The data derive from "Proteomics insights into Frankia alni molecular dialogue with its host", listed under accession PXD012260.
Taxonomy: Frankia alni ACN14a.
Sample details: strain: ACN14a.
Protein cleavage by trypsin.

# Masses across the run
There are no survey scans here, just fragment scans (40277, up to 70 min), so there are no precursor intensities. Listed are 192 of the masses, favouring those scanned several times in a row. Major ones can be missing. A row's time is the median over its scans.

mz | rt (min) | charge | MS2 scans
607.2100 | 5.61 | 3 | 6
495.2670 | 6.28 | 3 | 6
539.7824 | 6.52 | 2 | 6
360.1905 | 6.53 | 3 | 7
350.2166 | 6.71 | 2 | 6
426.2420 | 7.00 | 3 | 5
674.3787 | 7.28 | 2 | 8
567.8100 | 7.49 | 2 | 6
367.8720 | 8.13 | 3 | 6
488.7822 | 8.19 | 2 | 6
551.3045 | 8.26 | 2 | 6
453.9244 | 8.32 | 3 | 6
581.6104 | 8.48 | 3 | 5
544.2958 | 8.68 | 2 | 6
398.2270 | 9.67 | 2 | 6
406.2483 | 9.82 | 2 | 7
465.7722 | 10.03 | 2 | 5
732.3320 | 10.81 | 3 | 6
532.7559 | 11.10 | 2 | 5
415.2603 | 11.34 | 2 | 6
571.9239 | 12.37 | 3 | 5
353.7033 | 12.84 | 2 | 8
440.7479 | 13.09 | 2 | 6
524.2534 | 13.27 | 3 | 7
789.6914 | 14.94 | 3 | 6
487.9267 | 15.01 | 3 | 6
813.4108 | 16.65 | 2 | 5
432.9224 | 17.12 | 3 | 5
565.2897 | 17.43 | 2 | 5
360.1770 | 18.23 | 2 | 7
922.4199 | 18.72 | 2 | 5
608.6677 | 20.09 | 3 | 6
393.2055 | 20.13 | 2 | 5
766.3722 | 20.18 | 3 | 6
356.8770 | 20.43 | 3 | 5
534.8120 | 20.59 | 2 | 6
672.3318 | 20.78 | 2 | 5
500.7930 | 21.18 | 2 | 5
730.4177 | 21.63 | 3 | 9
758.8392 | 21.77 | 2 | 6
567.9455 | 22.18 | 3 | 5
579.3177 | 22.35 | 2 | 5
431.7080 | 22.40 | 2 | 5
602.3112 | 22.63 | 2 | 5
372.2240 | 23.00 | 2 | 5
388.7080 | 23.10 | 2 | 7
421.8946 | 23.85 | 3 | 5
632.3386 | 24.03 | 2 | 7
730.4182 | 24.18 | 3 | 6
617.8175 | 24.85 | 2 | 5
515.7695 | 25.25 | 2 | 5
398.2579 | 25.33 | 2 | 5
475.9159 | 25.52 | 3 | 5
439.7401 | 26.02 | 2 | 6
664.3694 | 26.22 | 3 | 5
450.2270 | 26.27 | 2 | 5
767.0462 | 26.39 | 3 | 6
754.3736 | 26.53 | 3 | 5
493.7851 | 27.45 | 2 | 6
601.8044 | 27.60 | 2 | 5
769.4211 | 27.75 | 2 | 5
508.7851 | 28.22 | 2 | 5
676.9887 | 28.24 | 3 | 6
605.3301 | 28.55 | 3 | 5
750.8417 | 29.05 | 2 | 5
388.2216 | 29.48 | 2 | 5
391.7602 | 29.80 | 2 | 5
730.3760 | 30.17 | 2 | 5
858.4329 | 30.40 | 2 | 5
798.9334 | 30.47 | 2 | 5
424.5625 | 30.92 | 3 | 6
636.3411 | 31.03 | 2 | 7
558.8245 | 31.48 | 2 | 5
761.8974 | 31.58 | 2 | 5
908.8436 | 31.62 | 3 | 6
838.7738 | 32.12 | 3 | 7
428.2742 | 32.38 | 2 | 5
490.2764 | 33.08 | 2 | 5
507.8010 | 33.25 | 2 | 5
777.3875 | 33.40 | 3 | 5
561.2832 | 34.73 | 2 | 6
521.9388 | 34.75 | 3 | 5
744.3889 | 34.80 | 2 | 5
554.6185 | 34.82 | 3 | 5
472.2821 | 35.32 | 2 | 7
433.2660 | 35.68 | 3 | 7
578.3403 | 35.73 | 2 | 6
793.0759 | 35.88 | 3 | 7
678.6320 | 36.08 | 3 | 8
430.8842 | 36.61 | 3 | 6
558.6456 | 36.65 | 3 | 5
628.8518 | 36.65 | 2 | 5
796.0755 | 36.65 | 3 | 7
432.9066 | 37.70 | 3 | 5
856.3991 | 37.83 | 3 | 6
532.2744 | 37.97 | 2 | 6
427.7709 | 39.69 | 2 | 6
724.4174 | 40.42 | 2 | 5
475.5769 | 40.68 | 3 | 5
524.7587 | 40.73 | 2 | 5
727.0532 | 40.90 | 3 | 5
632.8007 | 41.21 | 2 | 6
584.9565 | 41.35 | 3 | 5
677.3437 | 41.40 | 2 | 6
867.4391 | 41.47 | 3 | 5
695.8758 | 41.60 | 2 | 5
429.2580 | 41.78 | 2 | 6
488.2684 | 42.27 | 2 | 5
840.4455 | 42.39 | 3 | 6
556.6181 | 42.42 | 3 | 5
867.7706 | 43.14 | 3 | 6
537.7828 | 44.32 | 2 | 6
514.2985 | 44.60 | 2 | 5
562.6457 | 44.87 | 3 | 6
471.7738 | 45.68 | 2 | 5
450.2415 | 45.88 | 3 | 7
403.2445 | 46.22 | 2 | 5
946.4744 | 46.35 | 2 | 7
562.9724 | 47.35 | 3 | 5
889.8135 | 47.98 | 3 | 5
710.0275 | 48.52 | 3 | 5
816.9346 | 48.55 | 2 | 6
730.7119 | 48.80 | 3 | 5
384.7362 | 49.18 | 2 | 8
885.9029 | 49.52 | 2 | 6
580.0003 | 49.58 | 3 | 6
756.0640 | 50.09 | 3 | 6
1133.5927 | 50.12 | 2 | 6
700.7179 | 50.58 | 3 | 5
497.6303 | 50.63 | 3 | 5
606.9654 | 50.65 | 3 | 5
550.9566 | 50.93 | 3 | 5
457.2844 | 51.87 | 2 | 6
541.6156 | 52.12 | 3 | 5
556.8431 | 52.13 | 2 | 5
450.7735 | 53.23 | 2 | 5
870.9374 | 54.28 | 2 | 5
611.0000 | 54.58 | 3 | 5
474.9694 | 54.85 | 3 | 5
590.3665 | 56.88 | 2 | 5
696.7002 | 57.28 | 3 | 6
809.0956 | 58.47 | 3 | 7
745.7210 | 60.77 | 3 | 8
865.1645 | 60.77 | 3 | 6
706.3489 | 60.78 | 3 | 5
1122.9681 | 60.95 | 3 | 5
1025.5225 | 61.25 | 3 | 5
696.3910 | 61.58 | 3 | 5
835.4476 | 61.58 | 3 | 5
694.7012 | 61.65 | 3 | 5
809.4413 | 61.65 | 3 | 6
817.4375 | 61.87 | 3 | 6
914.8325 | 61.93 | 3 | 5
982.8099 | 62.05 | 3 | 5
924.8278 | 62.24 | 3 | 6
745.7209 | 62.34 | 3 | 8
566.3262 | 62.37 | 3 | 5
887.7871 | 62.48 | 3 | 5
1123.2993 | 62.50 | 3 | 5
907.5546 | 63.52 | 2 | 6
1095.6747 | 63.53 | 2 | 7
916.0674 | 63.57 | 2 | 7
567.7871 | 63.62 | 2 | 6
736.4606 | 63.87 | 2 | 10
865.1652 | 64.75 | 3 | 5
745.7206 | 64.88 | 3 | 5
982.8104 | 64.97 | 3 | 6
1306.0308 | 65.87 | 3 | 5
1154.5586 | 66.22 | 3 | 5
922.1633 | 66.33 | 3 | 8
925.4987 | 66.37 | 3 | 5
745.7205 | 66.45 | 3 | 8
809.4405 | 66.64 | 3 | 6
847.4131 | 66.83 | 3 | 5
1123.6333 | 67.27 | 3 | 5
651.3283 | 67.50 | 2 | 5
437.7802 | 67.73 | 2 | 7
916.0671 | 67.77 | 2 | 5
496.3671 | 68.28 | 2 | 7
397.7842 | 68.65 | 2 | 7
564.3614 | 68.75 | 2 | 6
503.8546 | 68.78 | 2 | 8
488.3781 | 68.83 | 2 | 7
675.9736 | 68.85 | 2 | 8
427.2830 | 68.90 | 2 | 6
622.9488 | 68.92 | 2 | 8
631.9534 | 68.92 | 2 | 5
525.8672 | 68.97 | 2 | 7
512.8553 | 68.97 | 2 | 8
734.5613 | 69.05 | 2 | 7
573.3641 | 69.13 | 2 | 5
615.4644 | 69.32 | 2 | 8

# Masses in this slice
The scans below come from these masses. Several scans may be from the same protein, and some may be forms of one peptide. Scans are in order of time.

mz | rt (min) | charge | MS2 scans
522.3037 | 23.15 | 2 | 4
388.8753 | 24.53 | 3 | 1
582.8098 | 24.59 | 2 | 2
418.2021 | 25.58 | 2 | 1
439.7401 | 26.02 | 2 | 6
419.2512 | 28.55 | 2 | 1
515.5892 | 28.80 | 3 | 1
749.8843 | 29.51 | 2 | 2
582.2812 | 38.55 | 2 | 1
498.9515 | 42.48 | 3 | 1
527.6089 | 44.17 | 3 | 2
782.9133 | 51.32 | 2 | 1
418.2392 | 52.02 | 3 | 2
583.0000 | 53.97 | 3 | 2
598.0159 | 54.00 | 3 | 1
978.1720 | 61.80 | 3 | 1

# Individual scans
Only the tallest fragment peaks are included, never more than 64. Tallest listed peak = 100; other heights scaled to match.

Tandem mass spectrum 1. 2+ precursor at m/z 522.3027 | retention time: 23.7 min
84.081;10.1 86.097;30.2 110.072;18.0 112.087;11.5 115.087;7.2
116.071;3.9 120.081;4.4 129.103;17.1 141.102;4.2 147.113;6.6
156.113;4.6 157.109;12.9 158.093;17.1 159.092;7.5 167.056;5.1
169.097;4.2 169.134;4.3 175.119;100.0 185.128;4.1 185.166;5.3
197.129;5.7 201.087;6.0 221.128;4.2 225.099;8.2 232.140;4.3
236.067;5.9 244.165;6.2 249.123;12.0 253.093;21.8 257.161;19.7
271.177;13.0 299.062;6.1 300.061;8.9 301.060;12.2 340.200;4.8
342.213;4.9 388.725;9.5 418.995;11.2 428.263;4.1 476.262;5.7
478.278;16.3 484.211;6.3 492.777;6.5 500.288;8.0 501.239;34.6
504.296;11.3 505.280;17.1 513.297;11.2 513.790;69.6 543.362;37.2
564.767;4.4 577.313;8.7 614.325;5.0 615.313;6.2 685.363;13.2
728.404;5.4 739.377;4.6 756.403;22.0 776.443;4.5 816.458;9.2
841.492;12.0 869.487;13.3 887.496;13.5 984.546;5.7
Top candidate: RAGTDLAALR - high, 99%
From: L-cysteine:1D-myo-inositol 2-amino-2-deoxy-alpha-D-glucopyranoside ligase (mshC, Q0RLV2)
Peak labels:
  175.119 y1
  543.362 y5
  816.458 y8
  887.496 y9
  501.239 b5
  614.325 b6
  685.363 b7
  756.403 b8
  869.487 b9
  157.109 y1-H2O
  158.093 y1-NH3
  271.177 y2-NH3
  342.213 y3-NH3
  484.211 b5-NH3
  739.377 b8-NH3
  728.404 a8
  841.492 a9
  513.297 prec-H2O(2+)
  513.790 prec-NH3(2+)
  185.128 int. LA
  86.097 imm(L/I)
  112.087 imm(R-NH3)

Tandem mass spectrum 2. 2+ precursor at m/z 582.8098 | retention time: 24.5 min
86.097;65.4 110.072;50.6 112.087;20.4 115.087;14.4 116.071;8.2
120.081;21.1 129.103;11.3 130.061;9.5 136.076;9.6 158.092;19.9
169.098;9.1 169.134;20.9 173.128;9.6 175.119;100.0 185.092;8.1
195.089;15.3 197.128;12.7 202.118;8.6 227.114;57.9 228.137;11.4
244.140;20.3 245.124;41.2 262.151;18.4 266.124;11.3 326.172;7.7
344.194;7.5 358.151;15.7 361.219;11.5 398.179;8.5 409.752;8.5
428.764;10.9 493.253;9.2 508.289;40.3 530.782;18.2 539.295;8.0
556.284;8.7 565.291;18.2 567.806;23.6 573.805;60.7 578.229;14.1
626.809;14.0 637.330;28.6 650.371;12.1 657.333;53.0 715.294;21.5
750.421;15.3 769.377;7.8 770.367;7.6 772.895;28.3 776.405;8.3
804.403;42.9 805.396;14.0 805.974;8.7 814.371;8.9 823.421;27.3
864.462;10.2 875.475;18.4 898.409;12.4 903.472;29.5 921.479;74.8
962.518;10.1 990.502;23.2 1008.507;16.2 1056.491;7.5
Top candidate: SRGNLEFVSR - high, 99%
From: L-cysteine:1D-myo-inositol 2-amino-2-deoxy-alpha-D-glucopyranoside ligase (mshC, Q0RLV2)
Peak labels:
  175.119 y1
  262.151 y2
  361.219 y3
  508.289 y4
  637.330 y5
  750.421 y6
  864.462 y7
  921.479 y8
  539.295 y9(2+)
  244.140 b2
  657.333 b6
  804.403 b7
  903.472 b8
  990.502 b9
  158.092 y1-NH3
  245.124 y2-NH3
  344.194 y3-NH3
  530.782 y9-NH3(2+)
  227.114 b2-NH3
  398.179 b4-NH3
  776.405 a7
  875.475 a8
  573.805 prec-H2O(2+)
  86.097 imm(L/I)
  112.087 imm(R-NH3)
  120.081 imm(F)
Probably mixed in: GGIAGHPVELVHC[Carbamidomethyl]NER/3 at m/z 582.29, with b3 228.137, b6 493.253, y5 715.294, y8 1056.491

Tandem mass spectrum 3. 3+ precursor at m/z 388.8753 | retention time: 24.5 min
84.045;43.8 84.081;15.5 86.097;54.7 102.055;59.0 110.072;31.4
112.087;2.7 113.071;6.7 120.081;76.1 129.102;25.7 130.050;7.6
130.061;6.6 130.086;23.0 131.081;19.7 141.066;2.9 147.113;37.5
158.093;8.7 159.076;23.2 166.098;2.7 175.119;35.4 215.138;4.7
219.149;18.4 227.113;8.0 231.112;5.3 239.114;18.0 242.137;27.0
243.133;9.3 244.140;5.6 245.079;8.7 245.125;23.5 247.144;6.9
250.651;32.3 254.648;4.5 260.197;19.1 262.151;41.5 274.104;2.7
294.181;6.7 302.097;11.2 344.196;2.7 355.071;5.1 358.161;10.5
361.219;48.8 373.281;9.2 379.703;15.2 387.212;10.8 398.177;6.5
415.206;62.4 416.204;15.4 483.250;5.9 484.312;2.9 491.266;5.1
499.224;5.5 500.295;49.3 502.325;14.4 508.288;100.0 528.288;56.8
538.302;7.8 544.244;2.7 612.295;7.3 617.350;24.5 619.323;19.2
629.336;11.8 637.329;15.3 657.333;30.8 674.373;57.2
The same neutral mass as scan 2, at another charge and at about the same time. The peaks in common include that scan's b2, b6, y1, y2, y3, y4 and y5.
Top candidate: SRGNLEFVSR - high, 99%
From: L-cysteine:1D-myo-inositol 2-amino-2-deoxy-alpha-D-glucopyranoside ligase (mshC, Q0RLV2)
Peak labels:
  175.119 y1
  262.151 y2
  361.219 y3
  508.288 y4
  254.648 y4(2+)
  637.329 y5
  244.140 b2
  415.206 b4
  528.288 b5
  657.333 b6
  158.093 y1-NH3
  245.125 y2-NH3
  344.196 y3-NH3
  491.266 y4-NH3
  619.323 y5-H2O
  227.113 b2-NH3
  398.177 b4-NH3
  387.212 a4
  500.295 a5
  629.336 a6
  215.138 int. LE-CO
  219.149 int. FV-CO
  243.133 int. LE
  247.144 int. FV
  84.045 imm(E-H2O)
  86.097 imm(L/I)
  102.055 imm(E)
  112.087 imm(R-NH3)
  120.081 imm(F)
Probably mixed in: TGDELLK/2 at m/z 388.21, with y1 147.113, b2 159.076, y2 260.197, b3 274.104, y3 373.281, y4 502.325, y5 617.350, y6 674.373

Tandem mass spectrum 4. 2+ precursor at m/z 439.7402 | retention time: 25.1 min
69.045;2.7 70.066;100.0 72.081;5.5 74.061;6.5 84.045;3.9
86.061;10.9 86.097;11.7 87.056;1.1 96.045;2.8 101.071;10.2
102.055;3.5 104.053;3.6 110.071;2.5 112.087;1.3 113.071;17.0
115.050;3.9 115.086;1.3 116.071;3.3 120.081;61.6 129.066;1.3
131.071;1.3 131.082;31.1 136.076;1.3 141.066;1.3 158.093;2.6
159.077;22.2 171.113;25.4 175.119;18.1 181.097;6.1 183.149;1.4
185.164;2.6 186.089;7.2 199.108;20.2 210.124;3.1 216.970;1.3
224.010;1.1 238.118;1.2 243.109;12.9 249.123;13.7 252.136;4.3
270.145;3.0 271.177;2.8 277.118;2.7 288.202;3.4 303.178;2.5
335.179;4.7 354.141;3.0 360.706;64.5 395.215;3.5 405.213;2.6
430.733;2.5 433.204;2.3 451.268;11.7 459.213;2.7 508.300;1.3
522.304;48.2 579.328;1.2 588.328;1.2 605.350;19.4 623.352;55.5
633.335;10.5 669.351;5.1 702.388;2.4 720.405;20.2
Top candidate: GTPTAYIR - high, 99%
From: Band 7 domain-containing protein (FRAAL0512, Q0RTB4)
Peak labels:
  175.119 y1
  288.202 y2
  451.268 y3
  522.304 y4
  623.352 y5
  720.405 y6
  360.706 y6(2+)
  159.077 b2
  158.093 y1-NH3
  271.177 y2-NH3
  303.178 y5-H2O(2+)
  702.388 y6-H2O
  141.066 b2-H2O
  238.118 b3-H2O
  131.082 a2
  430.733 prec-H2O(2+)
  171.113 int. TP-CO
  181.097 int. TP-H2O
  199.108 int. TP
  252.136 int. PTA-H2O
  270.145 int. PTA
  70.066 imm(P)
  74.061 imm(T)
  86.097 imm(L/I)
  112.087 imm(R-NH3)
  136.076 imm(Y)

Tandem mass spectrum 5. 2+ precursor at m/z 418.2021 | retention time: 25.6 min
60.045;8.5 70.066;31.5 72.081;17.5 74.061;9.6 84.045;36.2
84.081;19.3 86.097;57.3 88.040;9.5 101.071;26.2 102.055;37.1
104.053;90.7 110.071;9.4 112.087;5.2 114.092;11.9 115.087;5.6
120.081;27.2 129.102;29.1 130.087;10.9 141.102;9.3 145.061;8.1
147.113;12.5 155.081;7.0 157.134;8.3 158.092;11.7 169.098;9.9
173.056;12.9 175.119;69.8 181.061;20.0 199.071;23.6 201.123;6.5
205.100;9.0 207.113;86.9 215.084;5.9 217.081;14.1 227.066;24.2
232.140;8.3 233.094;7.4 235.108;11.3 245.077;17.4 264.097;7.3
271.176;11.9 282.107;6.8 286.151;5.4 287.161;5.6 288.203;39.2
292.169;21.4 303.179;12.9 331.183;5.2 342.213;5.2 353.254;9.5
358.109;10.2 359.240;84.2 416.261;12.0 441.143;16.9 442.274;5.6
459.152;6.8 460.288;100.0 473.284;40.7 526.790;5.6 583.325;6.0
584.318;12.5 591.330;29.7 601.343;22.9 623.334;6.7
Top candidate: EDMTALR - high, 99%
From: L-cysteine:1D-myo-inositol 2-amino-2-deoxy-alpha-D-glucopyranoside ligase (mshC, Q0RLV2)
Peak labels:
  175.119 y1
  288.203 y2
  359.240 y3
  460.288 y4
  591.330 y5
  245.077 b2
  158.092 y1-NH3
  271.176 y2-NH3
  342.213 y3-NH3
  442.274 y4-H2O
  287.161 y5-H2O(2+)
  227.066 b2-H2O
  358.109 b3-H2O
  459.152 b4-H2O
  102.055 a1
  217.081 a2
  205.100 int. MT-CO
  215.084 int. MT-H2O
  233.094 int. MT
  74.061 imm(T)
  84.045 imm(E-H2O)
  86.097 imm(L/I)
  88.040 imm(D)
  104.053 imm(M)
  112.087 imm(R-NH3)

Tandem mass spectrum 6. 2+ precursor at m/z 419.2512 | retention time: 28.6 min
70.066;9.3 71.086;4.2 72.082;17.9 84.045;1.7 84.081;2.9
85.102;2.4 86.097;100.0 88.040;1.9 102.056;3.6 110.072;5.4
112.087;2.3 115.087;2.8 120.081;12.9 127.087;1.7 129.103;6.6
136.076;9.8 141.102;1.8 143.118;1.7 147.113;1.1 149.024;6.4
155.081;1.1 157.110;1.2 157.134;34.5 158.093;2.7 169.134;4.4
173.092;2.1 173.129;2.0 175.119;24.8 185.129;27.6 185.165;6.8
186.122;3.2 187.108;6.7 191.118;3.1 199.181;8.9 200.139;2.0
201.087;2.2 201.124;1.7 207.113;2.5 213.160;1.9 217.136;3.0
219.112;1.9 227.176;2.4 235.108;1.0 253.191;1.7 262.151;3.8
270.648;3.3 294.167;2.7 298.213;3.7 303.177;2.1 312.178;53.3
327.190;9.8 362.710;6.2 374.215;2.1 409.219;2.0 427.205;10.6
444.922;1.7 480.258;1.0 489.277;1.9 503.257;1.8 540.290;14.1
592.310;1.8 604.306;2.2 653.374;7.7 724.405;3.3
Top candidate: LALLDHR - high, 99%
From: L-cysteine:1D-myo-inositol 2-amino-2-deoxy-alpha-D-glucopyranoside ligase (mshC, Q0RLV2)
Peak labels:
  175.119 y1
  312.178 y2
  427.205 y3
  540.290 y4
  270.648 y4(2+)
  653.374 y5
  327.190 y5(2+)
  724.405 y6
  362.710 y6(2+)
  185.129 b2
  298.213 b3
  157.110 y1-H2O
  158.093 y1-NH3
  294.167 y2-H2O
  157.134 a2
  199.181 int. LL-CO
  227.176 int. LL
  86.097 imm(L/I)
  88.040 imm(D)
  110.072 imm(H)
  112.087 imm(R-NH3)

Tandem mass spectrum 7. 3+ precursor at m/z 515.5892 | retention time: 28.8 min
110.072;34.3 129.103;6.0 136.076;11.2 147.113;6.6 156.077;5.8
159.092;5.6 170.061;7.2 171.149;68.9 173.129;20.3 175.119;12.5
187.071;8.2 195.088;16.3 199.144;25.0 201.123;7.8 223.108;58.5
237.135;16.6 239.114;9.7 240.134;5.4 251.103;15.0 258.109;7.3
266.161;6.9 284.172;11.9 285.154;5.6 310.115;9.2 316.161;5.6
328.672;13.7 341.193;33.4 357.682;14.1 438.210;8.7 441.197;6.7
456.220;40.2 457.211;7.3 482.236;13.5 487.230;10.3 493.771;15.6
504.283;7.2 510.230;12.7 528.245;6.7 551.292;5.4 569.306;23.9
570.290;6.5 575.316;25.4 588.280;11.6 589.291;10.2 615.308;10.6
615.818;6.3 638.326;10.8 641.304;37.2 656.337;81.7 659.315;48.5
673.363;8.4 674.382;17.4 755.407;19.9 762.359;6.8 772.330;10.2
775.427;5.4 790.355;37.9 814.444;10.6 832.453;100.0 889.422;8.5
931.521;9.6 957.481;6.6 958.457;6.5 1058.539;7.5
Top candidate: SYVHTAMVSLDGHK - high, 99%
From: L-cysteine:1D-myo-inositol 2-amino-2-deoxy-alpha-D-glucopyranoside ligase (mshC, Q0RLV2)
Peak labels:
  147.113 y1
  284.172 y2
  341.193 y3
  456.220 y4
  569.306 y5
  285.154 y5(2+)
  656.337 y6
  328.672 y6(2+)
  755.407 y7
  957.481 y9
  1058.539 y10
  251.103 b2
  487.230 b4
  588.280 b5
  659.315 b6
  790.355 b7
  889.422 b8
  129.103 y1-H2O
  266.161 y2-H2O
  438.210 y4-H2O
  551.292 y5-H2O
  638.326 y6-H2O
  589.291 y11-H2O(2+)
  641.304 b6-H2O
  223.108 a2
  762.359 a7
  173.129 int. SL-CO
  195.088 int. GH
  201.123 int. SL
  237.135 int. VH
  239.114 int. HT
  310.115 int. DGH
  110.072 imm(H)
  136.076 imm(Y)

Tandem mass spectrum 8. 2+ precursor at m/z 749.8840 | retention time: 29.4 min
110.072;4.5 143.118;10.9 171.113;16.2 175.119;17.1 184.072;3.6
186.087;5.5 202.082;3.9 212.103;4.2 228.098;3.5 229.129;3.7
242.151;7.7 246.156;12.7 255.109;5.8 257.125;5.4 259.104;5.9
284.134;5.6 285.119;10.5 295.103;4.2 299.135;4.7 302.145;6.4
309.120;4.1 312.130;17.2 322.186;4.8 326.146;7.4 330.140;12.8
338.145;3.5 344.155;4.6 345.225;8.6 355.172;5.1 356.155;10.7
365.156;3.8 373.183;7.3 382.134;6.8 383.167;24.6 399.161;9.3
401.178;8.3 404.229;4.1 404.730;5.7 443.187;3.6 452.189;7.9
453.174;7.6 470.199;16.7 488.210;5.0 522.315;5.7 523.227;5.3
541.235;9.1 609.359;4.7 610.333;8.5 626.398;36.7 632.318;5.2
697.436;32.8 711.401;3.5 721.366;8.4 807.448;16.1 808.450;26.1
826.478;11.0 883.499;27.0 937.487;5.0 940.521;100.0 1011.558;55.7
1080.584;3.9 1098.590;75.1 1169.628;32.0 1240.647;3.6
Top candidate: GSGGAASAGGEAPALVAR - high, 99%
From: L-cysteine:1D-myo-inositol 2-amino-2-deoxy-alpha-D-glucopyranoside ligase (mshC, Q0RLV2)
Peak labels:
  175.119 y1
  246.156 y2
  345.225 y3
  626.398 y6
  697.436 y7
  826.478 y8
  883.499 y9
  940.521 y10
  1011.558 y11
  1098.590 y12
  1169.628 y13
  721.366 y17(2+)
  202.082 b3
  259.104 b4
  330.140 b5
  401.178 b6
  488.210 b7
  229.129 y2-NH3
  1080.584 y12-H2O
  184.072 b3-H2O
  312.130 b5-H2O
  383.167 b6-H2O
  470.199 b7-H2O
  541.235 b8-H2O
  302.145 a5
  373.183 a6
  143.118 int. VA-CO
  171.113 int. VA
  186.087 int. GGA
  257.125 int. GGAA

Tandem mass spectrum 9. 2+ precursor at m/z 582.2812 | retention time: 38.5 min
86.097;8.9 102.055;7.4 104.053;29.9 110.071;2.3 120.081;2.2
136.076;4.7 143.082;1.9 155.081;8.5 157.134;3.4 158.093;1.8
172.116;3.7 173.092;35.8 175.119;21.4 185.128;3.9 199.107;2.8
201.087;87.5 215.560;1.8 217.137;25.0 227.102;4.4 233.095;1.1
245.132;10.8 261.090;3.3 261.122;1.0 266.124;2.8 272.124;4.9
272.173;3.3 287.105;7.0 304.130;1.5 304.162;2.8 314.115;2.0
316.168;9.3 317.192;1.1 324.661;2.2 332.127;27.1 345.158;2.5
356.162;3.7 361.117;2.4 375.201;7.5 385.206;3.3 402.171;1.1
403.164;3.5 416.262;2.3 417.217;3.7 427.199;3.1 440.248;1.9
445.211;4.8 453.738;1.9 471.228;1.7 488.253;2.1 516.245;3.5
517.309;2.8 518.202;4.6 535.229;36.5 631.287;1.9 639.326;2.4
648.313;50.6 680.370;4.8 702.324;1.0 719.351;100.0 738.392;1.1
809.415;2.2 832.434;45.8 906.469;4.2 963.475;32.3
Top candidate: AEMLAIC[Carbamidomethyl]AER - high, 99%
From: L-cysteine:1D-myo-inositol 2-amino-2-deoxy-alpha-D-glucopyranoside ligase (mshC, Q0RLV2)
Peak labels:
  175.119 y1
  304.162 y2
  375.201 y3
  535.229 y4
  648.313 y5
  324.661 y5(2+)
  719.351 y6
  832.434 y7
  963.475 y8
  201.087 b2
  332.127 b3
  445.211 b4
  516.245 b5
  158.093 y1-NH3
  518.202 y4-NH3
  631.287 y5-NH3
  702.324 y6-NH3
  314.115 b3-H2O
  427.199 b4-H2O
  173.092 a2
  304.130 a3
  417.217 a4
  488.253 a5
  157.134 int. LA-CO
  185.128 int. LA
  217.137 int. ML-CO
  233.095 int. EM-CO
  245.132 int. ML
  261.090 int. EM
  316.168 int. MLA
  345.158 int. AIC[Carbamidomethyl]
  361.117 int. C[Carbamidomethyl]AE
  86.097 imm(L/I)
  102.055 imm(E)
  104.053 imm(M)
Probably mixed in: GAHPYLVTPEYTVAAR/3 at m/z 582.30, with b3 266.124, y3 317.192, y4 416.262, y5 517.309, b6 639.326, y6 680.370, b7 738.392, y7 809.415, y8 906.469

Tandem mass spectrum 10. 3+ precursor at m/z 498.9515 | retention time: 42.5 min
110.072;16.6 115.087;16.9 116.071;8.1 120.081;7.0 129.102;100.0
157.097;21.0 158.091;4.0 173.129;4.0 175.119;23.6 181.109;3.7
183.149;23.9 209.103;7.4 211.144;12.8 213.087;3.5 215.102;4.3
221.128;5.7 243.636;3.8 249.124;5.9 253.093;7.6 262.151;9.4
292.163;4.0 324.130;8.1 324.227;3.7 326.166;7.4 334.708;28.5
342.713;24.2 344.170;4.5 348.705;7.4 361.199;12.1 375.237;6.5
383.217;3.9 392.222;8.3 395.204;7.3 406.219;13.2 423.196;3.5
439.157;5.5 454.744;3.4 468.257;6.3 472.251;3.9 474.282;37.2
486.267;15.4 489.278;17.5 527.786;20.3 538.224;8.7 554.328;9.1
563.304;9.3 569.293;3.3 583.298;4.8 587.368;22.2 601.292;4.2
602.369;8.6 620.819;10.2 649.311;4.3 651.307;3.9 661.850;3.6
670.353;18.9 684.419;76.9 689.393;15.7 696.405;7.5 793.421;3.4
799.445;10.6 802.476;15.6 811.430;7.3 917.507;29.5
Top candidate: GGKKDPLDPLLWR - high, 99%
From: L-cysteine:1D-myo-inositol 2-amino-2-deoxy-alpha-D-glucopyranoside ligase (mshC, Q0RLV2)
Peak labels:
  175.119 y1
  361.199 y2
  474.282 y3
  587.368 y4
  684.419 y5
  342.713 y5(2+)
  799.445 y6
  486.267 b5
  243.636 b5(2+)
  292.163 b6(2+)
  696.405 b7
  348.705 b7(2+)
  811.430 b8
  406.219 b8(2+)
  454.744 b9(2+)
  158.091 y1-NH3
  344.170 y2-NH3
  468.257 b5-H2O
  793.421 b8-H2O
  324.227 int. PLL
Probably mixed in: GVVDAHDLSLNISR/3 at m/z 499.27, with b2 157.097, y2 262.151, y3 375.237, y4 489.278, y6 689.393, y7 802.476, y8 917.507

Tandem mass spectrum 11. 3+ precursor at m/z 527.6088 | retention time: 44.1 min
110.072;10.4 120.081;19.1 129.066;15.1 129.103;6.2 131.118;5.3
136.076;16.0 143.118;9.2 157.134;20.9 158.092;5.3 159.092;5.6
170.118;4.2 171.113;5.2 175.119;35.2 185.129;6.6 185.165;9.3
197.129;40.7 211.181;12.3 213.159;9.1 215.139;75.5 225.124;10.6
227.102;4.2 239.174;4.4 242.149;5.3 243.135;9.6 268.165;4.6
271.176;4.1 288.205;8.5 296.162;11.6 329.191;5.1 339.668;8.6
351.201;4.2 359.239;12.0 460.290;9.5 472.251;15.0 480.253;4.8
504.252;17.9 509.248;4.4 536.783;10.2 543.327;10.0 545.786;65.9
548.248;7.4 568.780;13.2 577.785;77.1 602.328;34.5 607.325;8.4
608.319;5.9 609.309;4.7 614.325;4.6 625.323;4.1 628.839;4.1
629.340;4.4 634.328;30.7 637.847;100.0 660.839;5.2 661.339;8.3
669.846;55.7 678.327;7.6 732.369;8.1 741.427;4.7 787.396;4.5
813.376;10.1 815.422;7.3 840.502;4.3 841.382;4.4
Relative to scan 5, this peptide measures about 745.41 Da heavier. Shared peaks include scan 5's y1, y2, y3 and y4.
Top candidate: EIALFREDM[Oxidation]TALR - high, 99%
From: L-cysteine:1D-myo-inositol 2-amino-2-deoxy-alpha-D-glucopyranoside ligase (mshC, Q0RLV2)
Peak labels:
  175.119 y1
  288.205 y2
  359.239 y3
  460.290 y4
  607.325 y5
  504.252 y8(2+)
  577.785 y9(2+)
  634.328 y10(2+)
  669.846 y11(2+)
  243.135 b2
  158.092 y1-NH3
  271.176 y2-NH3
  543.327 y5-CH4SO
  787.396 y7-CH4SO
  472.251 y8-CH4SO(2+)
  545.786 y9-CH4SO(2+)
  568.780 y9-H2O(2+)
  602.328 y10-CH4SO(2+)
  625.323 y10-H2O(2+)
  637.847 y11-CH4SO(2+)
  660.839 y11-H2O(2+)
  661.339 y11-NH3(2+)
  225.124 b2-H2O
  296.162 b3-H2O
  215.139 a2
  157.134 int. IA-CO
  185.129 int. IA
  548.248 int. FRED
  120.081 imm(F)

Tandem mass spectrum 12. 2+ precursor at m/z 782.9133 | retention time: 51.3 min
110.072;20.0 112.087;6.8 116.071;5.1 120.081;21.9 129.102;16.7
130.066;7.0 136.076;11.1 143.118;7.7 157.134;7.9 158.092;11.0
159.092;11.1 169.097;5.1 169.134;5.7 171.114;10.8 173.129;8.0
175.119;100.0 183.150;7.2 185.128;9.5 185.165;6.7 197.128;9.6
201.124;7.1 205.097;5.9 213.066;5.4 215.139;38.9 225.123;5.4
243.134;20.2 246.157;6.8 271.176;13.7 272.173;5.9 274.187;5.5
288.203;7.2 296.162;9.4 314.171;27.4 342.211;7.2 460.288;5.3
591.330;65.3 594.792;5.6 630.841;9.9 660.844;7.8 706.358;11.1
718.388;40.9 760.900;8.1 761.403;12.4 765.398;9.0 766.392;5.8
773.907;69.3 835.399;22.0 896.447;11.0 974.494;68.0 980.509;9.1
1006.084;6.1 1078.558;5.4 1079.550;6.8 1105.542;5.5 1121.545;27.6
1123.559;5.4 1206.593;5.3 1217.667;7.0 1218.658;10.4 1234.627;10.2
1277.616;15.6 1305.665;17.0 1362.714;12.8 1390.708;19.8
Relative to scan 11, the neutral mass is about 15.99 Da lighter. Recurring here: scan 11's b2, y1, y2 and y4. Moved by the same mass: that scan's y5 to 591.330.
Top candidate: EIALFREDMTALR - high, 99%
From: L-cysteine:1D-myo-inositol 2-amino-2-deoxy-alpha-D-glucopyranoside ligase (mshC, Q0RLV2)
Peak labels:
  175.119 y1
  288.203 y2
  460.288 y4
  591.330 y5
  706.358 y6
  835.399 y7
  718.388 y12(2+)
  243.134 b2
  314.171 b3
  974.494 b8
  1105.542 b9
  1206.593 b10
  1277.616 b11
  1390.708 b12
  158.092 y1-NH3
  271.176 y2-NH3
  342.211 y3-NH3
  1121.545 y9-NH3
  1234.627 y10-NH3
  1305.665 y11-NH3
  225.123 b2-H2O
  296.162 b3-H2O
  594.792 b10-H2O(2+)
  215.139 a2
  1362.714 a12
  773.907 prec-H2O(2+)
  157.134 int. IA-CO
  185.128 int. IA
  112.087 imm(R-NH3)
  120.081 imm(F)

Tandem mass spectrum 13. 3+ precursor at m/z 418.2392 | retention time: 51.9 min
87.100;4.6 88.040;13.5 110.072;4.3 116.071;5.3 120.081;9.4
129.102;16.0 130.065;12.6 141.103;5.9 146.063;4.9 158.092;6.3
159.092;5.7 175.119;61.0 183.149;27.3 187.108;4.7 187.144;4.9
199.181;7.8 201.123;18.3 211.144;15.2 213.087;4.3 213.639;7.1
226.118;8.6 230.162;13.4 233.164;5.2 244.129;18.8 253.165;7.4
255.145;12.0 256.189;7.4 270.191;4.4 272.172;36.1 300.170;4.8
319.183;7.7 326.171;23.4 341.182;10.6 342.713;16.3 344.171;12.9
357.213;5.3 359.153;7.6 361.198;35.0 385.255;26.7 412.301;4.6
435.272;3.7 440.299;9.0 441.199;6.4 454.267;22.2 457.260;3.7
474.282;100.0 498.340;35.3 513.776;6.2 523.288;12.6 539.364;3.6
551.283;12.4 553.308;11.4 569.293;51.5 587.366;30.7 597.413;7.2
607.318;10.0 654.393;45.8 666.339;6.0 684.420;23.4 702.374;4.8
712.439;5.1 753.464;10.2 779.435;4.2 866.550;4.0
Relative to scan 10, the neutral mass is about 242.14 Da lighter. The peaks in common include that scan's y1, y2, y3, y4, y5 and y5(2+). Shifted by that mass: scan 10's b5 to 244.129 (b2 here), b7 to 454.267 (b4 here), b8 to 569.293 (b5 here).
Top candidate: KDPLDPLLWR - high, 99%
From: L-cysteine:1D-myo-inositol 2-amino-2-deoxy-alpha-D-glucopyranoside ligase (mshC, Q0RLV2)
Peak labels:
  175.119 y1
  361.198 y2
  474.282 y3
  587.366 y4
  684.420 y5
  342.713 y5(2+)
  244.129 b2
  341.182 b3
  454.267 b4
  569.293 b5
  666.339 b6
  779.435 b7
  158.092 y1-NH3
  344.171 y2-NH3
  457.260 y3-NH3
  226.118 b2-H2O
  551.283 b5-H2O
  183.149 int. PL-CO
  211.144 int. PL
  213.087 int. DP
  300.170 int. LW
  326.171 int. DPL
  441.199 int. DPLD
  88.040 imm(D)
  159.092 imm(W)

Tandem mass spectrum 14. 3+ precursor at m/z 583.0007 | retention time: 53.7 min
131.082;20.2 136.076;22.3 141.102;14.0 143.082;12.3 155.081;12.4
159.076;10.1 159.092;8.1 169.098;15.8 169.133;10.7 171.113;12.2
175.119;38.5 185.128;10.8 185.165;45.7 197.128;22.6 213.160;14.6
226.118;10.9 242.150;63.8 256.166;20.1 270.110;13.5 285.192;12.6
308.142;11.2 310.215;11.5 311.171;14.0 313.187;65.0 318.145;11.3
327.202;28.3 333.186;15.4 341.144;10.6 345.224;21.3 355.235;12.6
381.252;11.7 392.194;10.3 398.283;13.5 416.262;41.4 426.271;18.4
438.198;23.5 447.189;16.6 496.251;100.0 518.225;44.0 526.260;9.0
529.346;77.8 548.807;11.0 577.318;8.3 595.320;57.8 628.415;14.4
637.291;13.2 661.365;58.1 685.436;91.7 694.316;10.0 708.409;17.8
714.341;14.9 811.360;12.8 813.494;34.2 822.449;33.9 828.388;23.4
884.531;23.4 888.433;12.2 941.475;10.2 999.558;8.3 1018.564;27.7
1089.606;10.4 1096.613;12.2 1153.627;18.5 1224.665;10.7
Top candidate: AAVALPAGPDAQGVLAAVR - high, 99%
From: L-cysteine:1D-myo-inositol 2-amino-2-deoxy-alpha-D-glucopyranoside ligase (mshC, Q0RLV2)
Peak labels:
  175.119 y1
  345.224 y3
  416.262 y4
  529.346 y5
  628.415 y6
  685.436 y7
  813.494 y8
  884.531 y9
  999.558 y10
  1096.613 y11
  548.807 y11(2+)
  1153.627 y12
  577.318 y12(2+)
  1224.665 y13
  661.365 y14(2+)
  143.082 b2
  242.150 b3
  313.187 b4
  426.271 b5
  285.192 a4
  141.102 int. PA-CO
  155.081 int. GP
  169.098 int. PA
  171.113 int. AV
  185.128 int. AL
  185.165 int. VL-CO
  213.160 int. VL
  226.118 int. PAG
  256.166 int. LAA
  270.110 int. GPD
  341.144 int. AGPD
  355.235 int. AVAL
  381.252 int. VALP
  438.198 int. PAGPD

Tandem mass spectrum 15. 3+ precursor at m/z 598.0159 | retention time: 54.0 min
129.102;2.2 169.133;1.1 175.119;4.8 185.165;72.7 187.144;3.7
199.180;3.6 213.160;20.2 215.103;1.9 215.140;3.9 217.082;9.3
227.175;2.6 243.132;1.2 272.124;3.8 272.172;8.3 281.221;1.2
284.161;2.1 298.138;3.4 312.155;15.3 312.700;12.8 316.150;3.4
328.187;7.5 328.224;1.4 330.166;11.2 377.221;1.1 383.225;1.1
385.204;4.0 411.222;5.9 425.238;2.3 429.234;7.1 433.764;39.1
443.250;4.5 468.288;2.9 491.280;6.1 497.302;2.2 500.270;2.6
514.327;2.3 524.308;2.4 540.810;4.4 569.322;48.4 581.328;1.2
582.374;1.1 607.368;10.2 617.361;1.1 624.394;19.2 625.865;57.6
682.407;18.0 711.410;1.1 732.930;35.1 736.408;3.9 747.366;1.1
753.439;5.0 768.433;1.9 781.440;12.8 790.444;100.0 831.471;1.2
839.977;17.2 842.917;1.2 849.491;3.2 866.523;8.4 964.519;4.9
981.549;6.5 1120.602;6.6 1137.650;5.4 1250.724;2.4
Top candidate: LVDTLLGVDLEPVRPR - high, 99%
From: L-cysteine:1D-myo-inositol 2-amino-2-deoxy-alpha-D-glucopyranoside ligase (mshC, Q0RLV2)
Peak labels:
  175.119 y1
  272.172 y2
  624.394 y5
  312.700 y5(2+)
  753.439 y6
  377.221 y6(2+)
  866.523 y7
  433.764 y7(2+)
  981.549 y8
  491.280 y8(2+)
  540.810 y9(2+)
  569.322 y10(2+)
  1250.724 y11
  625.865 y11(2+)
  682.407 y12(2+)
  732.930 y13(2+)
  790.444 y14(2+)
  839.977 y15(2+)
  213.160 b2
  328.187 b3
  429.234 b4
  607.368 y5-NH3
  736.408 y6-NH3
  849.491 y7-NH3
  964.519 y8-NH3
  1120.602 y10-NH3
  781.440 y14-H2O(2+)
  831.471 y15-NH3(2+)
  411.222 b4-H2O
  524.308 b5-H2O
  185.165 a2
  187.144 int. TL-CO
  199.180 int. LL-CO
  215.103 int. VD
  215.140 int. TL
  217.082 int. DT
  227.175 int. LL
  243.132 int. LE
  272.124 int. GVD
  298.138 int. VDT-H2O
  312.155 int. DTL-H2O
  316.150 int. VDT
  328.224 int. TLL
  330.166 int. DTL
  443.250 int. DTLL

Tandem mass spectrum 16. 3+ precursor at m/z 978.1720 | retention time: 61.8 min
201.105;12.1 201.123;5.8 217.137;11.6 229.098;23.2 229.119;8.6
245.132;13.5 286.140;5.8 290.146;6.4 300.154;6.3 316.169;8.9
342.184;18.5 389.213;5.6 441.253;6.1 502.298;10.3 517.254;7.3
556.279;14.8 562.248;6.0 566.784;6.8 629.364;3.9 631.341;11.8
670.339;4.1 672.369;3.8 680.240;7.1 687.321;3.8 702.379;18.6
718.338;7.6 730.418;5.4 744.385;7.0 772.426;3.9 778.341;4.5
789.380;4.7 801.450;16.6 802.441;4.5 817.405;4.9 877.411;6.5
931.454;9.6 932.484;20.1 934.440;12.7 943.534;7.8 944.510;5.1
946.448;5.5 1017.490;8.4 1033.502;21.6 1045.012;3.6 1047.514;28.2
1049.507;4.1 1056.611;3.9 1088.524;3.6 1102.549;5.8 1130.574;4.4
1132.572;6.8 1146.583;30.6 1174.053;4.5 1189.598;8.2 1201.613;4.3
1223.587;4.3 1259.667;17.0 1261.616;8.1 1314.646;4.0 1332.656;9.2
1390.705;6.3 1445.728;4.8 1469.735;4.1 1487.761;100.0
Top candidate: MLAPDSYVGVVEAIPMIVDMVAELVDR - high, 99%
From: L-cysteine:1D-myo-inositol 2-amino-2-deoxy-alpha-D-glucopyranoside ligase (mshC, Q0RLV2)
Peak labels:
  290.146 y2
  389.213 y3
  502.298 y4
  631.341 y5
  702.379 y6
  801.450 y7
  932.484 y8
  1047.514 y9
  1146.583 y10
  1259.667 y11
  1390.705 y12
  1487.761 y13
  744.385 y13(2+)
  245.132 b2
  316.169 b3
  778.341 b7
  877.411 b8
  934.440 b9
  1033.502 b10
  1132.572 b11
  1261.616 b12
  1332.656 b13
  1445.728 b14
  1469.735 y13-H2O
  1314.646 b13-H2O
  217.137 a2
  201.123 int. VE-CO
  229.119 int. VE
  300.154 int. VEA
  342.184 int. IPM
  441.253 int. PMIV
  556.279 int. PMIVD
  562.248 int. PDSYV
  687.321 int. PMIVDM

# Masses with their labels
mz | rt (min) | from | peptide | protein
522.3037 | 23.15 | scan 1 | RAGTDLAALR | mshC
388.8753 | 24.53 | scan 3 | SRGNLEFVSR | mshC
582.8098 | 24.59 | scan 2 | SRGNLEFVSR | mshC
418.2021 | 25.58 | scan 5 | EDMTALR | mshC
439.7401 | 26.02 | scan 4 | GTPTAYIR | Band 7 domain-containing protein (Q0RTB4)
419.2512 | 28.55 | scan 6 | LALLDHR | mshC
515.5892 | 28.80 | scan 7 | SYVHTAMVSLDGHK | mshC
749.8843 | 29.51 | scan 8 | GSGGAASAGGEAPALVAR | mshC
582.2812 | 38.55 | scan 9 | AEMLAIC[Carbamidomethyl]AER | mshC
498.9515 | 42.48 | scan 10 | GGKKDPLDPLLWR | mshC
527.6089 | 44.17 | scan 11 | EIALFREDM[Oxidation]TALR | mshC
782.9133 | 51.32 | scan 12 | EIALFREDMTALR | mshC
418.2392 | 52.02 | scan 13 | KDPLDPLLWR | mshC
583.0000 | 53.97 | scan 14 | AAVALPAGPDAQGVLAAVR | mshC
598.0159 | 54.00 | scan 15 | LVDTLLGVDLEPVRPR | mshC
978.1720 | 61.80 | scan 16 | MLAPDSYVGVVEAIPMIVDMVAELVDR | mshC

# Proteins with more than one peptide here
- Scans 1, 2, 3, 5, 6, 7, 8, 9, 10, 11, 12, 13, 14, 15 and 16: 13 peptides of L-cysteine:1D-myo-inositol 2-amino-2-deoxy-alpha-D-glucopyranoside ligase (mshC, Q0RLV2). These scans cover residues 79-118, 147-156, 163-175, 244-257, 261-270, 273-289, 313-331 and 378-411 of its 413 residues.